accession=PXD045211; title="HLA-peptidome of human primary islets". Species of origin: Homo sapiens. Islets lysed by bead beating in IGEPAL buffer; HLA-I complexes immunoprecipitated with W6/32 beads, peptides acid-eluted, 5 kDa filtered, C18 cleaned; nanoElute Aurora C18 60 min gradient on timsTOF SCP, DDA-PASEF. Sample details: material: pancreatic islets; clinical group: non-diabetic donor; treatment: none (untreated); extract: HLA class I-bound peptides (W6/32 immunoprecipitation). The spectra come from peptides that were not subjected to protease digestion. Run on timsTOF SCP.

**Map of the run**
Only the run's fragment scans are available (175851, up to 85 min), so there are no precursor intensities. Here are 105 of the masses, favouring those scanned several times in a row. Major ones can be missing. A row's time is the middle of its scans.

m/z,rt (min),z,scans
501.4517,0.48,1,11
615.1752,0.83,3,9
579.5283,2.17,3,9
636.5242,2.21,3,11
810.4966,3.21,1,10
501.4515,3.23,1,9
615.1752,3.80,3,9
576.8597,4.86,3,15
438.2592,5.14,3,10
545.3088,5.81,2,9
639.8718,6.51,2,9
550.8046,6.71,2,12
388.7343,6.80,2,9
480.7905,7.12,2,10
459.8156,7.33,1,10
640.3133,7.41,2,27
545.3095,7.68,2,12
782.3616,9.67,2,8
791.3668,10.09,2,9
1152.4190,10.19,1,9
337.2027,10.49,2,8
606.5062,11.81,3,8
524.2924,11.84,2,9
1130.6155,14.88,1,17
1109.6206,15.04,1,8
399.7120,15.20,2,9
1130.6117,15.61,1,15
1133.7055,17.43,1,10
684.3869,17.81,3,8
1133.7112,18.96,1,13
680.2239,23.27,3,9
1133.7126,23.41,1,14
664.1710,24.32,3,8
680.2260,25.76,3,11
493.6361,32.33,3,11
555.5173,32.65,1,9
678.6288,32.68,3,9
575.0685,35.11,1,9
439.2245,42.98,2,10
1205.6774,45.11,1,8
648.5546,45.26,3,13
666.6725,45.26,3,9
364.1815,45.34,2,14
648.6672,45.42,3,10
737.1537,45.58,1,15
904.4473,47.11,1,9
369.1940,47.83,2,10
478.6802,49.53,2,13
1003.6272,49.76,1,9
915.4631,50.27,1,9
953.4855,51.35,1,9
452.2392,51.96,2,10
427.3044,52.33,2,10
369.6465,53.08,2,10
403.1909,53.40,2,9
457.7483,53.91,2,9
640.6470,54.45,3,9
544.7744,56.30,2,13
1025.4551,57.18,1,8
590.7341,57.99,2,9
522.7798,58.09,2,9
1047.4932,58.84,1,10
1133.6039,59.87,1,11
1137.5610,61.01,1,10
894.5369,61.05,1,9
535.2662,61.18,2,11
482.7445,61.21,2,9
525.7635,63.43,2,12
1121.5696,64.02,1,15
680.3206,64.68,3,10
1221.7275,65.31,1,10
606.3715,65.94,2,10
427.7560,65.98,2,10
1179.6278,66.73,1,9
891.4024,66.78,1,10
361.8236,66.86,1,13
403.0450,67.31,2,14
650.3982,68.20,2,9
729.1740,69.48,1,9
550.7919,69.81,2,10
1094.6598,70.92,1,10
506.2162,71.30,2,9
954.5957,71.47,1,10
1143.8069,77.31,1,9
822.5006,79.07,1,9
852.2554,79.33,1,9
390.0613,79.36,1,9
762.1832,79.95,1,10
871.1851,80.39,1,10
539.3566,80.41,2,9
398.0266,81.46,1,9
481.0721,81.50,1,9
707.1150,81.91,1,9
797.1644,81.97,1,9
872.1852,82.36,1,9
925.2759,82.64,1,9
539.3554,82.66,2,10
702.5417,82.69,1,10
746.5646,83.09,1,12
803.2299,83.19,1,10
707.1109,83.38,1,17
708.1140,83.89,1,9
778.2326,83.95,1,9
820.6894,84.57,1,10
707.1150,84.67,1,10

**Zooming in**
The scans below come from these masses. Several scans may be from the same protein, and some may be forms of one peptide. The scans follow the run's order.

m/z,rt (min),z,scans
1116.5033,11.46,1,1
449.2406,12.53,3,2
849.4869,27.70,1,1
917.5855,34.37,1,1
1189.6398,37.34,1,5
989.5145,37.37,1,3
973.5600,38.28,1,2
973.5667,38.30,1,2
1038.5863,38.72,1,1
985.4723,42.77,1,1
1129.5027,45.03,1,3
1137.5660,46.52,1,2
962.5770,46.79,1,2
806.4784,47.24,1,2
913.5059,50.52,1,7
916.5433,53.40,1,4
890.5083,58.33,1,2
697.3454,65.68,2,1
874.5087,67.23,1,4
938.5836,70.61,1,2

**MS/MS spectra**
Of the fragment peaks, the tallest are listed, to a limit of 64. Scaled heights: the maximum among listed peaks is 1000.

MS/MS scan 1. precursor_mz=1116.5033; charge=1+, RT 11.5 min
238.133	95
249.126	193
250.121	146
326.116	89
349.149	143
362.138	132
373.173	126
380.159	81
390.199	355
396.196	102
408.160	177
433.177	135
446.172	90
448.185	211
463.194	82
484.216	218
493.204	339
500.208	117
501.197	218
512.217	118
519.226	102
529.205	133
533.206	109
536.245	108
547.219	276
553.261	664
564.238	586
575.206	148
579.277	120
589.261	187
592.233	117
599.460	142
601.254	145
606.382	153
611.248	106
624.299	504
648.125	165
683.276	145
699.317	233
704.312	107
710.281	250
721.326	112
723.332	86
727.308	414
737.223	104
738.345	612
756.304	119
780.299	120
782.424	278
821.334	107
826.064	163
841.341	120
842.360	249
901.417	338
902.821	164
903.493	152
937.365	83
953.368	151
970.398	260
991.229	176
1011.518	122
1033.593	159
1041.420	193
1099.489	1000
Candidates, best first:
* SQYNAYNEK: 99%
Protein: Methylsterol monooxygenase 1 (MSMO1, Q15800)
Fragment ions: 349.15: internal YNA | 390.20: y3 | 463.19: internal NAYN | 493.20: b4 | 512.22: internal YNAY | 536.25: y4-NH3 | 547.22: b5-NH3 | 553.26: y4 | 564.24: b5 | 624.30: y5 | 699.32: a6 | 710.28: b6-NH3 | 721.33: y6-NH3 | 727.31: b6 | 738.35: y6 | 841.34: b7 | 901.42: y7 | 953.37: b8-NH3 | 970.40: b8 | 1099.49: p-NH3

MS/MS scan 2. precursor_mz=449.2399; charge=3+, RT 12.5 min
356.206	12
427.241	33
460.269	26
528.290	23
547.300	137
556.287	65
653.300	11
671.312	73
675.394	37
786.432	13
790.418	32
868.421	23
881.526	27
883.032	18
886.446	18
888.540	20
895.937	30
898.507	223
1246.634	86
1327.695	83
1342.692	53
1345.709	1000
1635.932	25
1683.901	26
Candidates, best first:
* RQAAEDKSWRV: 99%
Protein: Serine/threonine-protein phosphatase 2A 65 kDa regulatory subunit A beta isoform (PPP2R1B, P30154) (or a close relative)
Fragment ions: 356.21: b3 | 427.24: b4 | 460.27: y3 | 528.29: a5 | 547.30: y4 | 556.29: b5 | 653.30: b6-H2O | 671.31: b6 | 675.39: y5 | 790.42: y6 | 868.42: b8-H2O | 886.45: b8 | 1345.71: p

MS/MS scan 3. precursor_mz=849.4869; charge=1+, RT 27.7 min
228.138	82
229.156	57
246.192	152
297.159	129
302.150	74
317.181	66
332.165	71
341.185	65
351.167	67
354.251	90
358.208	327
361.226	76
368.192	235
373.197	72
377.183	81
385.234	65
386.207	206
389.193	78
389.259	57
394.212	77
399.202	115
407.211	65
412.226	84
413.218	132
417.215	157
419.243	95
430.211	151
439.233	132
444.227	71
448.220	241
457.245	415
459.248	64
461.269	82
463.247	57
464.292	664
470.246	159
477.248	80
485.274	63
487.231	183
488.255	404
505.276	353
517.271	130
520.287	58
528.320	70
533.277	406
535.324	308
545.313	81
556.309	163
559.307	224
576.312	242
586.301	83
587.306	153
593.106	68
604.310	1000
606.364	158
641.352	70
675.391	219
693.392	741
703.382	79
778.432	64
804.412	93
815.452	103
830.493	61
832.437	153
Candidates, best first:
* GVSAAFAVK: 99%
Protein: eIF5-mimic protein 2 (BZW1, Q7L1Q6)
Fragment ions: 297.16: b4-H2O | 358.21: a5 | 368.19: b5-H2O | 377.18: internal SAAF | 386.21: b5 | 464.29: y4 | 505.28: a6 | 533.28: b6 | 535.32: y5 | 576.31: a7 | 586.30: b7-H2O | 604.31: b7 | 606.36: y6 | 675.39: y7-H2O | 693.39: y7 | 703.38: b8

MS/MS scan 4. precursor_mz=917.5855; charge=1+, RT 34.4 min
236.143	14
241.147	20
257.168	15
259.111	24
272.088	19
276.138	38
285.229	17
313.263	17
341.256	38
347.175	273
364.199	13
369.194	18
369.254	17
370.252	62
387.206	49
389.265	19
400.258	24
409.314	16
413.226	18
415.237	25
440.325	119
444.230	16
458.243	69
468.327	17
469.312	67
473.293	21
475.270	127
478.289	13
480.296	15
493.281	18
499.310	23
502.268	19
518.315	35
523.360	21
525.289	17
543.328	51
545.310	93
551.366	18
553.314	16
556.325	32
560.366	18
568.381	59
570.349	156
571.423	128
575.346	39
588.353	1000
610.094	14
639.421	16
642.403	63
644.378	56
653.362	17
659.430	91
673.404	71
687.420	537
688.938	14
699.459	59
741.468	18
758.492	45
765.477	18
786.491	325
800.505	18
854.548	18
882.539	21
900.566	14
Candidates, best first:
* AFQKIVVL: 95%
Protein: eIF5-mimic protein 2 (BZW1, Q7L1Q6) (or a close relative)
Fragment ions: 276.14: internal FQ | 341.26: internal KIV | 347.18: b3 | 370.25: internal QKI | 440.33: internal KIVV | 458.24: b4-NH3 | 469.31: internal QKIV | 475.27: b4 | 560.37: a5 | 570.35: b5-H2O | 571.42: y5 | 588.35: b5 | 659.43: a6 | 687.42: b6 | 758.49: a7 | 786.49: b7 | 900.57: p-NH3

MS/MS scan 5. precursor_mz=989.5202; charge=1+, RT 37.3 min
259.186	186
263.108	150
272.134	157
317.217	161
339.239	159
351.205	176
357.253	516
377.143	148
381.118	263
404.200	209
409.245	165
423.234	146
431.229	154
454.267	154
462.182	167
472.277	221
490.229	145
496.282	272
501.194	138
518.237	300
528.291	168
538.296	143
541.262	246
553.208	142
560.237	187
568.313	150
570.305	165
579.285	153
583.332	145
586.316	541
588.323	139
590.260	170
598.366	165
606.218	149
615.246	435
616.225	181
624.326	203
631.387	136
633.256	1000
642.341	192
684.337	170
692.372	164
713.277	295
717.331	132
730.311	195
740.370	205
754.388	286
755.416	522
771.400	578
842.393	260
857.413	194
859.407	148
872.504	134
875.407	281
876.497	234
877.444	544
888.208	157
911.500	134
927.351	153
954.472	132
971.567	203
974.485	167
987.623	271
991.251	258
Candidates, best first:
* FAGQNDPLK: 99%
Protein: Microtubule-associated protein 4 (MAP4, P27816)
Fragment ions: 339.24: y3-H2O | 357.25: y3 | 404.20: b4 | 454.27: y4-H2O | 472.28: y4 | 501.19: b5-NH3 | 518.24: b5 | 568.31: y5-H2O | 586.32: y5 | 615.25: b6-H2O | 616.23: b6-NH3 | 633.26: b6 | 713.28: b7-NH3 | 730.31: b7 | 754.39: y7-NH3 | 771.40: y7

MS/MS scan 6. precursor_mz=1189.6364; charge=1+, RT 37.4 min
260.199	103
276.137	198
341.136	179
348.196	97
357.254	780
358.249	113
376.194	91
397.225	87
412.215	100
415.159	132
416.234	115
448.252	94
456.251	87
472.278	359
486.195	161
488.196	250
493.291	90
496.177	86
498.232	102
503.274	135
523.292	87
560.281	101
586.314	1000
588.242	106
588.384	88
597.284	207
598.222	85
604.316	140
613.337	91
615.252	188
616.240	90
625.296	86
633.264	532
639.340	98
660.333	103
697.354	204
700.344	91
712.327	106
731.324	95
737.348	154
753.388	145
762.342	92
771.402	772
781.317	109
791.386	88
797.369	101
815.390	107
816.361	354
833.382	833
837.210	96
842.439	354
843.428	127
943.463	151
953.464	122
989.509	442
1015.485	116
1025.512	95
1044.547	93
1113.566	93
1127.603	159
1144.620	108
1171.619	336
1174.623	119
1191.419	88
Relative to scan 5, this peptide measures about 200.12 Da heavier. Shared peaks include that scan's y3, y4, y5 and y7. Moved by the same mass: scan 5's b4 to 604.32 (b6 here), b6 to 833.38 (b8 here).
Candidates, best first:
* SIFAGQNDPLK: 99%
Protein: Microtubule-associated protein 4 (MAP4, P27816)
Fragment ions: 260.20: y2 | 276.14: internal FAG | 348.20: b3 | 357.25: y3 | 415.16: internal GQND | 472.28: y4 | 586.31: y5 | 604.32: b6 | 697.35: y6-NH3 | 700.34: b7-H2O | 753.39: y7-H2O | 771.40: y7 | 816.36: b8-NH3 | 833.38: b8 | 842.44: y8 | 843.43: y8 M+1 | 989.51: y9 | 1025.51: b10-H2O | 1171.62: p-H2O

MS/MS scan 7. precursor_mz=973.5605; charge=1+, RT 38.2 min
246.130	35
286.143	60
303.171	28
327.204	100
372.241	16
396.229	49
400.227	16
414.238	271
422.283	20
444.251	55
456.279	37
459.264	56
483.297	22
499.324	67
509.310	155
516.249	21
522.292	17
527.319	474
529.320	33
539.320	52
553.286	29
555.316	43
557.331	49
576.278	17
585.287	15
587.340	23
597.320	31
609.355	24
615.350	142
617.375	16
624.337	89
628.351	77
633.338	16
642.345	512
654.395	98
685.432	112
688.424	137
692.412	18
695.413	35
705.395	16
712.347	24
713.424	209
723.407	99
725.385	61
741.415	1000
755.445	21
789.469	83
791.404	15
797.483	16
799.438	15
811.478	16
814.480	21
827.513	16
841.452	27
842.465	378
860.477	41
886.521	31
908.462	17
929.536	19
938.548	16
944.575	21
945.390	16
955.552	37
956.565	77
Candidates, best first:
* SPTKLDVTL: 99%
Protein: Microtubule-associated protein 4 (MAP4, P27816)
Fragment ions: 286.14: b3 | 327.20: internal PTK | 396.23: b4-H2O | 414.24: b4 | 456.28: internal KLDV | 499.32: a5 | 509.31: b5-H2O | 527.32: b5 | 555.32: internal PTKLD | 624.34: b6-H2O | 642.35: b6 | 688.42: y6 | 713.42: a7 | 723.41: b7-H2O | 741.42: b7 | 789.47: y7 | 842.47: b8 | 886.52: y8 | 955.55: p-H2O

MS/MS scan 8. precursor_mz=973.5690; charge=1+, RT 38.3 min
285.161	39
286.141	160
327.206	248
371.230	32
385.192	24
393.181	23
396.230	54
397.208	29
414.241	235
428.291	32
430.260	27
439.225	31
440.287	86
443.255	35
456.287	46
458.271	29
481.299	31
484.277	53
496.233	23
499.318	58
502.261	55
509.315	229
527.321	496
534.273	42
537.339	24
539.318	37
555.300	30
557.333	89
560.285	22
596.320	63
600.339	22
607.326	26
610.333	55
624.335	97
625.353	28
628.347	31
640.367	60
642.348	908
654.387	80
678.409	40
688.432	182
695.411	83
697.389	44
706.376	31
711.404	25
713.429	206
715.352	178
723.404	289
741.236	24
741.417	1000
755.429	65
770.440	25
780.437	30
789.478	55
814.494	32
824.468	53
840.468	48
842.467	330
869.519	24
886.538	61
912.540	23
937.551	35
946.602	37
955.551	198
Same precursor as scan 7 and at about the same time. The peaks in common include scan 7's b4, b5, b6, b7, b8, y6, y7 and y8.
Candidates, best first:
* SPTKLDVTL: 99%
Protein: Microtubule-associated protein 4 (MAP4, P27816)
Fragment ions: 286.14: b3 | 327.21: internal PTK | 396.23: b4-H2O | 397.21: b4-NH3 | 414.24: b4 | 440.29: internal PTKL | 456.29: internal KLDV | 458.27: internal TKLD | 509.32: b5-H2O | 527.32: b5 | 624.34: b6-H2O | 642.35: b6 | 654.39: internal PTKLDV | 688.43: y6 | 713.43: a7 | 723.40: b7-H2O | 741.42: b7 | 789.48: y7 | 824.47: b8-H2O | 842.47: b8 | 886.54: y8 | 955.55: p-H2O

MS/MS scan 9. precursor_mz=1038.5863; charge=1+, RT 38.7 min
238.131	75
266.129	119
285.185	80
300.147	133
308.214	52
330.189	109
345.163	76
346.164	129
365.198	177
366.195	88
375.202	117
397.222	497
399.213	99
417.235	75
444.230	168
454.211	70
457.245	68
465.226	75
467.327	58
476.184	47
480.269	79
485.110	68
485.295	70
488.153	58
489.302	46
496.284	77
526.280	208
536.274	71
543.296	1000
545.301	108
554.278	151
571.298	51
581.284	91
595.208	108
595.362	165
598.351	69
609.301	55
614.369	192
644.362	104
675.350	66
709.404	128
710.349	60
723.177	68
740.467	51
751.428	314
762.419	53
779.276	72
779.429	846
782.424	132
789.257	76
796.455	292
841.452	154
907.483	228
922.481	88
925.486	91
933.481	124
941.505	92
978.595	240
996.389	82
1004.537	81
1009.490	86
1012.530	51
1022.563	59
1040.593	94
Candidates, best first:
* VVMNVVHQL: 99%
Protein: WASH complex subunit 4 (WASHC4, Q2M389)
Fragment ions: 238.13: internal HQ-CO | 266.13: internal HQ | 330.19: b3 | 345.16: internal VMN | 365.20: internal VHQ | 366.20: internal VHQ M+1 | 397.22: y3 | 444.23: b4 | 496.28: y4 | 526.28: b5-NH3 | 543.30: b5 | 595.36: y5 | 709.40: y6 | 751.43: a7 | 779.43: b7 | 907.48: b8 | 922.48: y8-NH3

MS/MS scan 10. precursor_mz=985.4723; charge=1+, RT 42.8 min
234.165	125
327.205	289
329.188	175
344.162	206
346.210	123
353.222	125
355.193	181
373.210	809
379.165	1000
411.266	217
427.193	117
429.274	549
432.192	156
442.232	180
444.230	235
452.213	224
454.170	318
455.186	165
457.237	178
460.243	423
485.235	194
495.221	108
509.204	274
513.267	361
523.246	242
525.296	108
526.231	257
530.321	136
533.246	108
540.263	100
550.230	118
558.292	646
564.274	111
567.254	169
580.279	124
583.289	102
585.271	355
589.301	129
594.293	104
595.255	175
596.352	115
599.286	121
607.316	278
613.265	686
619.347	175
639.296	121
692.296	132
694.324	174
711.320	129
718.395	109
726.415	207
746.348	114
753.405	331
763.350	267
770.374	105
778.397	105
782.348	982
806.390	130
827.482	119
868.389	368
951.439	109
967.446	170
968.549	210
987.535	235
Candidates, best first:
* SQYFSPASV: 99%
Protein: BRI3-binding protein (BRI3BP, Q8WY22)
Fragment ions: 373.21: y4 | 379.17: b3 | 442.23: y5-H2O | 460.24: y5 | 495.22: internal YFSP | 509.20: b4-NH3 | 526.23: b4 | 585.27: a5 | 589.30: y6-H2O | 595.26: b5-H2O | 607.32: y6 | 613.27: b5 | 763.35: b7-H2O | 770.37: y7 | 868.39: b8 | 967.45: p-H2O

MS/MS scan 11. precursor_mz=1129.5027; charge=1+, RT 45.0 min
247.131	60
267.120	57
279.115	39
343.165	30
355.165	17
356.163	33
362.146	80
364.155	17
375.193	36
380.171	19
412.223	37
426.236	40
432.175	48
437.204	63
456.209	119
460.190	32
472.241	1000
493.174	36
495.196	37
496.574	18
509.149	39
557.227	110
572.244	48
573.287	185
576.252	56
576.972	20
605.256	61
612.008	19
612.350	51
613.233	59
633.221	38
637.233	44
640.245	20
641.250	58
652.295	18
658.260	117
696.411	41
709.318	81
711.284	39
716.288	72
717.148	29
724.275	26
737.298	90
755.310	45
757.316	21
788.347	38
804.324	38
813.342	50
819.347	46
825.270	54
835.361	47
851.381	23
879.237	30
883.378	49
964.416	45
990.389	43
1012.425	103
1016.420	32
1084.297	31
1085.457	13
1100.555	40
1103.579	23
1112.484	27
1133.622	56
Candidates, best first:
* FMYDTPQEV: 99%
Protein: Complement factor B (CFB, P00751)
Fragment ions: 247.13: y2 | 279.12: b2 | 355.17: internal PQE | 375.19: y3 | 456.21: internal TPQE | 472.24: y4 | 557.23: b4 | 573.29: y5 | 640.25: b5-H2O | 658.26: b5 | 737.30: b6-H2O | 755.31: b6 | 851.38: y7 | 883.38: b7 | 964.42: y8-H2O | 1012.43: b8 | 1112.48: p-NH3

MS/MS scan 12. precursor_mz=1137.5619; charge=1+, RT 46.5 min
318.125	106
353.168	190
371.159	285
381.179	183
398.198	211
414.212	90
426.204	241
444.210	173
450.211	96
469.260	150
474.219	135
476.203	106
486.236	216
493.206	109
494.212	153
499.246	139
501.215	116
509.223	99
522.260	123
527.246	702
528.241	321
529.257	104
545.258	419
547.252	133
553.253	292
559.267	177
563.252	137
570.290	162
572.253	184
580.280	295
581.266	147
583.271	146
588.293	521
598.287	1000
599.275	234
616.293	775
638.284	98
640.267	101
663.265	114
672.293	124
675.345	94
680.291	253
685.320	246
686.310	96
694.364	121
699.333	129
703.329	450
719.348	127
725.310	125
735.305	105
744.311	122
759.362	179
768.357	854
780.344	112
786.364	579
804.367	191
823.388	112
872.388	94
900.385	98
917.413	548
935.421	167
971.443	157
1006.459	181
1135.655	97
Candidates, best first:
* NLSETASTMAL: 99%
Protein: E3 ubiquitin-protein ligase RNF19A (RNF19A, Q9NV58)
Fragment ions: 318.13: internal SET | 444.21: b4 | 522.26: y5 | 527.25: b5-H2O | 528.24: b5-NH3 | 545.26: b5 | 588.29: a6 | 598.29: b6-H2O | 599.28: b6-NH3 | 616.29: b6 | 685.32: b7-H2O | 686.31: b7-NH3 | 703.33: b7 | 786.36: b8-H2O | 804.37: b8 | 823.39: y8 | 917.41: b9-H2O | 935.42: b9 | 1006.46: b10

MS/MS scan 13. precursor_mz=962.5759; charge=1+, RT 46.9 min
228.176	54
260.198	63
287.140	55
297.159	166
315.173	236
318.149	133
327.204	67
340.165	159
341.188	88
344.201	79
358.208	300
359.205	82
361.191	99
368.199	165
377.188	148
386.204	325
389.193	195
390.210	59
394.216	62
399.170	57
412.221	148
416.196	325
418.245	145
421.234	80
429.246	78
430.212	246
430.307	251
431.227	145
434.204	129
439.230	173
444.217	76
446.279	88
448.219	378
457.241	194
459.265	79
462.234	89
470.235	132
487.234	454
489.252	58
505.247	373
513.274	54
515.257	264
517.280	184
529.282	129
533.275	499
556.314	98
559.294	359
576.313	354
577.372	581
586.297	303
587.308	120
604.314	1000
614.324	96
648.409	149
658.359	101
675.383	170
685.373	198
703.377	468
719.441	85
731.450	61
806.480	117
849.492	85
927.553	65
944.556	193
Against scan 3, this peptide measures about 113.09 Da heavier. The peaks in common include that scan's b5, b6, b7 and b8. Shifted by that mass: that scan's y4 to 577.37 (y5 here), y5 to 648.41 (y6 here), y6 to 719.44 (y7 here), y7 to 806.48 (y8 here).
Candidates, best first:
* GVSAAFAVKL: 99%
Protein: eIF5-mimic protein 2 (BZW1, Q7L1Q6)
Fragment ions: 228.18: internal VK | 260.20: y2 | 315.17: b4 | 358.21: a5 | 359.21: a5 M+1 | 361.19: internal AAFA | 368.20: b5-H2O | 377.19: internal SAAF | 386.20: b5 | 430.31: y4 | 446.28: internal FAVK | 515.26: b6-H2O | 533.28: b6 | 576.31: a7 | 577.37: y5 | 586.30: b7-H2O | 587.31: b7-H2O M+1 | 604.31: b7 | 648.41: y6 | 675.38: a8 | 685.37: b8-H2O | 703.38: b8 | 719.44: y7 | 806.48: y8 | 944.56: p-H2O

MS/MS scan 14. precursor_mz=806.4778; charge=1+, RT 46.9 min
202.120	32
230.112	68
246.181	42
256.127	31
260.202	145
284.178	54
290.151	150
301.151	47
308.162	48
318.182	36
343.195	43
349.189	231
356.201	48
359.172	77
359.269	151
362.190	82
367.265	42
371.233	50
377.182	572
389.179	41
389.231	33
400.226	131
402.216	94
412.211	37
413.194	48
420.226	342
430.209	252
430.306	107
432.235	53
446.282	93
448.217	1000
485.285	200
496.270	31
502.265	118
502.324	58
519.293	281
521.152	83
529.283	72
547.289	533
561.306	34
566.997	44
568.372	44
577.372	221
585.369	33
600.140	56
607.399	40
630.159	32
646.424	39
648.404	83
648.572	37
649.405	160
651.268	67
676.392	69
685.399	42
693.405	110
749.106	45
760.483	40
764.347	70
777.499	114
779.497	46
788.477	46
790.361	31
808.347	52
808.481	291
Against scan 13, the neutral mass is about 156.10 Da lighter. Shared peaks include that scan's y2, y4, y5 and y6. Shifted by that mass: that scan's b5 to 230.11 (b3 here), b6 to 377.18 (b4 here), b7 to 448.22 (b5 here), b8 to 547.29 (b6 here).
Candidates, best first:
* SAAFAVKL: 95%
Protein: eIF5-mimic protein 2 (BZW1, Q7L1Q6)
Fragment ions: 202.12: a3 | 230.11: b3 | 260.20: y2 | 290.15: internal AAF | 318.18: internal FAV | 349.19: a4 | 359.17: b4-H2O | 359.27: y3 | 377.18: b4 | 420.23: a5 | 430.21: b5-H2O | 430.31: y4 | 446.28: internal FAVK | 448.22: b5 | 519.29: a6 | 529.28: b6-H2O | 547.29: b6 | 577.37: y5 | 648.40: y6 | 788.48: p-H2O

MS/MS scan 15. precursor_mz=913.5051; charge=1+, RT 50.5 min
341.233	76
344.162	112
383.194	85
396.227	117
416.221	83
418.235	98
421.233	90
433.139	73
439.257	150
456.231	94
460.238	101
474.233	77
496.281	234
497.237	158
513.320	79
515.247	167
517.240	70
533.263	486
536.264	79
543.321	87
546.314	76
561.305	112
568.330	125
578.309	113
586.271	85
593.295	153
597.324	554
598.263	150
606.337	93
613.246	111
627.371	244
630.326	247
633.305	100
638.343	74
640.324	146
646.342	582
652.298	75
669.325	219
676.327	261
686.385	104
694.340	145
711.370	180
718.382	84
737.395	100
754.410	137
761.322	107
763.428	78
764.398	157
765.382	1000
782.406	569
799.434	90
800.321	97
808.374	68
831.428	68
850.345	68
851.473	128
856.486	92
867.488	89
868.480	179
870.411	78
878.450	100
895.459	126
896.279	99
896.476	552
Candidates, best first:
* GPILDTNAL: 99%
Protein: Serine/threonine-protein phosphatase 2A 65 kDa regulatory subunit A beta isoform (PPP2R1B, P30154)
Fragment ions: 418.24: y4 | 439.26: internal PILD | 496.28: b5 | 515.25: y5-H2O | 533.26: y5 | 597.32: b6 | 646.34: y6 | 694.34: b7-NH3 | 711.37: b7 | 754.41: a8 | 764.40: b8-H2O | 765.38: b8-NH3 | 782.41: b8 | 856.49: y8 | 896.48: p-NH3

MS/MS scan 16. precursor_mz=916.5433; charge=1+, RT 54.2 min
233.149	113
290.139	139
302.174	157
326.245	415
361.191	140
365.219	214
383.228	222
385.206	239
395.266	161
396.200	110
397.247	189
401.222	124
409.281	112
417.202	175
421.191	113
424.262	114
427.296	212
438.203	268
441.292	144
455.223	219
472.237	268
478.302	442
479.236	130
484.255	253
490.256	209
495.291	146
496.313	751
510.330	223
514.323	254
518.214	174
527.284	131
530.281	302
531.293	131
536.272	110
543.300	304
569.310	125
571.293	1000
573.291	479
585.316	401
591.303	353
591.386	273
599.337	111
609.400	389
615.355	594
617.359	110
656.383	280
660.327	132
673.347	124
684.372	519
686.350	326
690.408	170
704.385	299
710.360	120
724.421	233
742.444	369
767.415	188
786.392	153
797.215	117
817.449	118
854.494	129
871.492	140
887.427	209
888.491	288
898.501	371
Candidates, best first:
* VILTSIDGV: 99%
Protein: Receptor-type tyrosine-protein phosphatase F (PTPRF, P10586)
Fragment ions: 290.14: y3 | 302.17: internal LTS | 326.25: b3 | 385.21: y4-H2O | 409.28: b4-H2O | 417.20: internal TSID | 427.30: b4 | 472.24: y5-H2O | 490.26: y5 | 496.31: b5-H2O | 514.32: b5 | 573.29: y6-H2O | 591.30: y6 | 609.40: b6-H2O | 704.39: y7 | 724.42: b7-H2O | 742.44: b7

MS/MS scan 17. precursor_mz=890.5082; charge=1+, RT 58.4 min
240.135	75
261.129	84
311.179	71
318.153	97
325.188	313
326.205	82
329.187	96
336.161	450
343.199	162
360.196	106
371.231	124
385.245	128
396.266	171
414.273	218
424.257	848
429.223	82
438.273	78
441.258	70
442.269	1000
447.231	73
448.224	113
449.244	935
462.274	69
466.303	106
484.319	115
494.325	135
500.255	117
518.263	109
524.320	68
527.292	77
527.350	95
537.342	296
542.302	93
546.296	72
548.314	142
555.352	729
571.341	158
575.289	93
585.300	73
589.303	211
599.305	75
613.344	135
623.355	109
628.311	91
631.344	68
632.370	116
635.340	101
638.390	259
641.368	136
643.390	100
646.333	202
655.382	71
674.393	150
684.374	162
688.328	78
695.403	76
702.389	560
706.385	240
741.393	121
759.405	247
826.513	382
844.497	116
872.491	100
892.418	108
Candidates, best first:
* ALASVIM[+15.9949]GL: 99%
Protein: Serine/threonine-protein phosphatase 2A 65 kDa regulatory subunit A beta isoform (PPP2R1B, P30154) (or a close relative)
Fragment ions: 261.13: internal IM[+15.9949] | 318.15: y3-H2O | 325.19: b4-H2O | 336.16: y3 | 343.20: b4 | 360.20: internal VIM[+15.9949] | 371.23: internal LASV | 385.25: y4-CH4SO | 414.27: a5 | 424.26: b5-H2O | 442.27: b5 | 447.23: internal SVIM[+15.9949] | 449.24: y4 | 484.32: y5-CH4SO | 527.35: a6 | 537.34: b6-H2O | 548.31: y5 | 555.35: b6 | 571.34: y6-CH4SO | 635.34: y6 | 638.39: b7-CH4SO | 674.39: a7 | 684.37: b7-H2O | 695.40: b8-CH4SO | 702.39: b7 | 706.39: y7 | 741.39: b8-H2O | 759.41: b8 | 826.51: p-CH4SO | 872.49: p-H2O

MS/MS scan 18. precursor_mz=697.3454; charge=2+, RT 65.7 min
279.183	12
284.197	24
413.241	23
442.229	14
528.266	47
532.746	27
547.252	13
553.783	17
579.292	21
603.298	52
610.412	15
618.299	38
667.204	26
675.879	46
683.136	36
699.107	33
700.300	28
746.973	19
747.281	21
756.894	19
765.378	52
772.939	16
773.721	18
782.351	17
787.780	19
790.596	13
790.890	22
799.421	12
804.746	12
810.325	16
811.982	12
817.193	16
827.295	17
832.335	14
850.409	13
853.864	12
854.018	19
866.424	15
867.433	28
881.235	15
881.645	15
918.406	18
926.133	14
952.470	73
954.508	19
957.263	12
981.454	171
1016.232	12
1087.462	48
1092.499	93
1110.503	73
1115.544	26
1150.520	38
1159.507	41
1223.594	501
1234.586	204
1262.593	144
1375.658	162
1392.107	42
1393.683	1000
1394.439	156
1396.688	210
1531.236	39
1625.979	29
Candidates, best first:
* AVIEDTWHYFL: 99%
Protein: Methylsterol monooxygenase 1 (MSMO1, Q15800)
Fragment ions: 279.18: y2 | 284.20: b3 | 413.24: b4 | 442.23: y3 | 528.27: b5 | 579.29: y4 | 603.30: y9-H2O++ | 765.38: y5 | 866.42: y6 | 952.47: b8 | 981.45: y7 | 1092.50: y8-H2O | 1110.50: y8 | 1115.54: b9 | 1223.59: y9 | 1234.59: a10 | 1262.59: b10 | 1393.68: p

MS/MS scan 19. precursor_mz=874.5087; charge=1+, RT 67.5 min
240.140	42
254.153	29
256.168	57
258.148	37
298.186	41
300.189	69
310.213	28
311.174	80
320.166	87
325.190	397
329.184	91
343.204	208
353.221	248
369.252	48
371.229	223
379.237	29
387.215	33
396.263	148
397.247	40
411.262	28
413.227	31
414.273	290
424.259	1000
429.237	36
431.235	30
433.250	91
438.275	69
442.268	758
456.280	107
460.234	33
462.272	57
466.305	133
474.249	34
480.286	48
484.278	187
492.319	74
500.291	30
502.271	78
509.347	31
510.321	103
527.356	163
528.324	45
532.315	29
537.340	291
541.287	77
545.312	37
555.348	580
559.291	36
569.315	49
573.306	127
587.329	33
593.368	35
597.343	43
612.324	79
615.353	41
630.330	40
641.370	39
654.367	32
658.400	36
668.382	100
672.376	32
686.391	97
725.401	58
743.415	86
Relative to scan 17, this peptide measures about 16.00 Da lighter. Shared peaks include that scan's b4, b5 and b6. Shifted by that mass: that scan's b7 to 686.39, b8 to 743.42, y3 to 320.17, y4 to 433.25, y5 to 532.32.
Candidates, best first:
* ALASVIMGL: 99%
Protein: Serine/threonine-protein phosphatase 2A 65 kDa regulatory subunit A beta isoform (PPP2R1B, P30154) (or a close relative)
Fragment ions: 240.14: internal ASV-H2O | 256.17: b3 | 258.15: internal ASV | 300.19: internal SVI | 320.17: y3 | 325.19: b4-H2O | 343.20: b4 | 371.23: internal LASV | 414.27: a5 | 424.26: b5-H2O | 431.24: internal SVIM | 433.25: y4 | 442.27: b5 | 527.36: a6 | 532.32: y5 | 537.34: b6-H2O | 555.35: b6 | 658.40: a7 | 668.38: b7-H2O | 672.38: y7-H2O | 686.39: b7 | 725.40: b8-H2O | 743.42: b8

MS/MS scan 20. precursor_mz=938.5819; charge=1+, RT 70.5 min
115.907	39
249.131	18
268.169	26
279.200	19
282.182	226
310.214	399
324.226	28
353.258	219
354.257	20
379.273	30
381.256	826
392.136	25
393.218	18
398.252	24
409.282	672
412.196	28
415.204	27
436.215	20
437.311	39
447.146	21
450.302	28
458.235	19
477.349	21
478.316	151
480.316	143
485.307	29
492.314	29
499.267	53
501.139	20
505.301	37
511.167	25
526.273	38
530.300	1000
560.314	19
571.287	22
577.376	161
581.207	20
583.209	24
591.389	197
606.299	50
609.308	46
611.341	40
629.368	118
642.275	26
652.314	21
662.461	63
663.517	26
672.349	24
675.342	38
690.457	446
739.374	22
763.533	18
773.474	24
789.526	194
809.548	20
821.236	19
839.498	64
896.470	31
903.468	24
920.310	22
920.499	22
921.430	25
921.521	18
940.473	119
Candidates, best first:
* VPLVPALVM: 99%
Protein: Receptor-type tyrosine-protein phosphatase F (PTPRF, P10586)
Fragment ions: 249.13: y2 | 268.17: internal VPA | 282.18: internal PAL | 310.21: b3 | 381.26: internal LVPA | 409.28: b4 | 530.30: y5 | 577.38: b6 | 591.39: internal PLVPAL | 629.37: y6 | 662.46: a7 | 690.46: b7 | 789.53: b8 | 839.50: y8

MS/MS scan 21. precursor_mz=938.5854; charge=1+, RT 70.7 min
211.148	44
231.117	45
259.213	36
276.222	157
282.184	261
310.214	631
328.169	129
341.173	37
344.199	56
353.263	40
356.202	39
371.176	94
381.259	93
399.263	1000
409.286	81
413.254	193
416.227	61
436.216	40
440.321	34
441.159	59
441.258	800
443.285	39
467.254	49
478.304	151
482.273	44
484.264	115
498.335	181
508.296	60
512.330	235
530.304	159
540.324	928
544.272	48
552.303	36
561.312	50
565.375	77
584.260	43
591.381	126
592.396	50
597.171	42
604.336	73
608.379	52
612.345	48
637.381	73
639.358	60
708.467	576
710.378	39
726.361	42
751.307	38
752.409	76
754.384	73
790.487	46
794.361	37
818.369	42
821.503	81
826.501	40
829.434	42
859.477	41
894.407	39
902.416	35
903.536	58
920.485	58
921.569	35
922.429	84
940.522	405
Candidates, best first:
* MVPLVPALV: 99%
Protein: Receptor-type tyrosine-protein phosphatase F (PTPRF, P10586)
Fragment ions: 211.15: internal PL | 231.12: b2 | 282.18: internal PAL | 310.21: internal VPL | 328.17: b3 | 399.26: y4 | 409.29: internal VPLV | 441.26: b4 | 478.30: internal PLVPA | 498.34: y5 | 512.33: a5 | 540.32: b5 | 637.38: b6 | 708.47: y7 | 821.50: b8 | 921.57: p-NH3

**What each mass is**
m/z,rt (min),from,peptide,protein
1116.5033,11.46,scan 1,SQYNAYNEK,MSMO1
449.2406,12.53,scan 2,RQAAEDKSWRV,PPP2R1B (or a close relative)
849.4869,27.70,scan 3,GVSAAFAVK,BZW1
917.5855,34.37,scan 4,AFQKIVVL,BZW1 (or a close relative)
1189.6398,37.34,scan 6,SIFAGQNDPLK,MAP4
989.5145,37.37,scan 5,FAGQNDPLK,MAP4
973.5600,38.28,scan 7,SPTKLDVTL,MAP4
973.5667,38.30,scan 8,SPTKLDVTL,MAP4
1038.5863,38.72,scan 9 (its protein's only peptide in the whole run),VVMNVVHQL,WASHC4 (rests on one peptide)
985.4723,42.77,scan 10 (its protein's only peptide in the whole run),SQYFSPASV,BRI3BP (rests on one peptide)
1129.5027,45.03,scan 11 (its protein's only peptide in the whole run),FMYDTPQEV,CFB (rests on one peptide)
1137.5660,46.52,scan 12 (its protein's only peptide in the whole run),NLSETASTMAL,RNF19A (rests on one peptide)
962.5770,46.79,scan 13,GVSAAFAVKL,BZW1
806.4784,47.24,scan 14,SAAFAVKL,BZW1
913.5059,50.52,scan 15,GPILDTNAL,PPP2R1B
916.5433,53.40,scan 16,VILTSIDGV,PTPRF
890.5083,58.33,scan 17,ALASVIM[+15.9949]GL,PPP2R1B (or a close relative)
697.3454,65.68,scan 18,AVIEDTWHYFL,MSMO1
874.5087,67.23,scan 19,ALASVIMGL,PPP2R1B (or a close relative)
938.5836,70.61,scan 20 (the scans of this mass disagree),VPLVPALVM,PTPRF

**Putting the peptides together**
- Scans 1 and 18: 2 peptides of Methylsterol monooxygenase 1 (MSMO1, Q15800). These scans cover residues 146-156 and 276-284 of its 293 residues.
- Scans 2, 15, 17 and 19: 3 peptides of Serine/threonine-protein phosphatase 2A 65 kDa regulatory subunit A beta isoform (PPP2R1B, P30154). These scans cover residues 261-271, 356-364 and 560-568 of its 601 residues. 2 of the peptides could also come from a close relative.
- Scans 3, 4, 13 and 14: 4 peptides of eIF5-mimic protein 2 (BZW1, Q7L1Q6). These scans cover residues 180-189 and 358-365 of its 419 residues. 1 of the peptides could also come from a close relative.
- Scans 5, 6, 7 and 8: 3 peptides of Microtubule-associated protein 4 (MAP4, P27816). These scans cover residues 163-173 and 280-288 of its 1152 residues.
- Scans 16, 20 and 21: 3 peptides of Receptor-type tyrosine-protein phosphatase F (PTPRF, P10586). These scans cover residues 11-20 and 1392-1400 of its 1907 residues.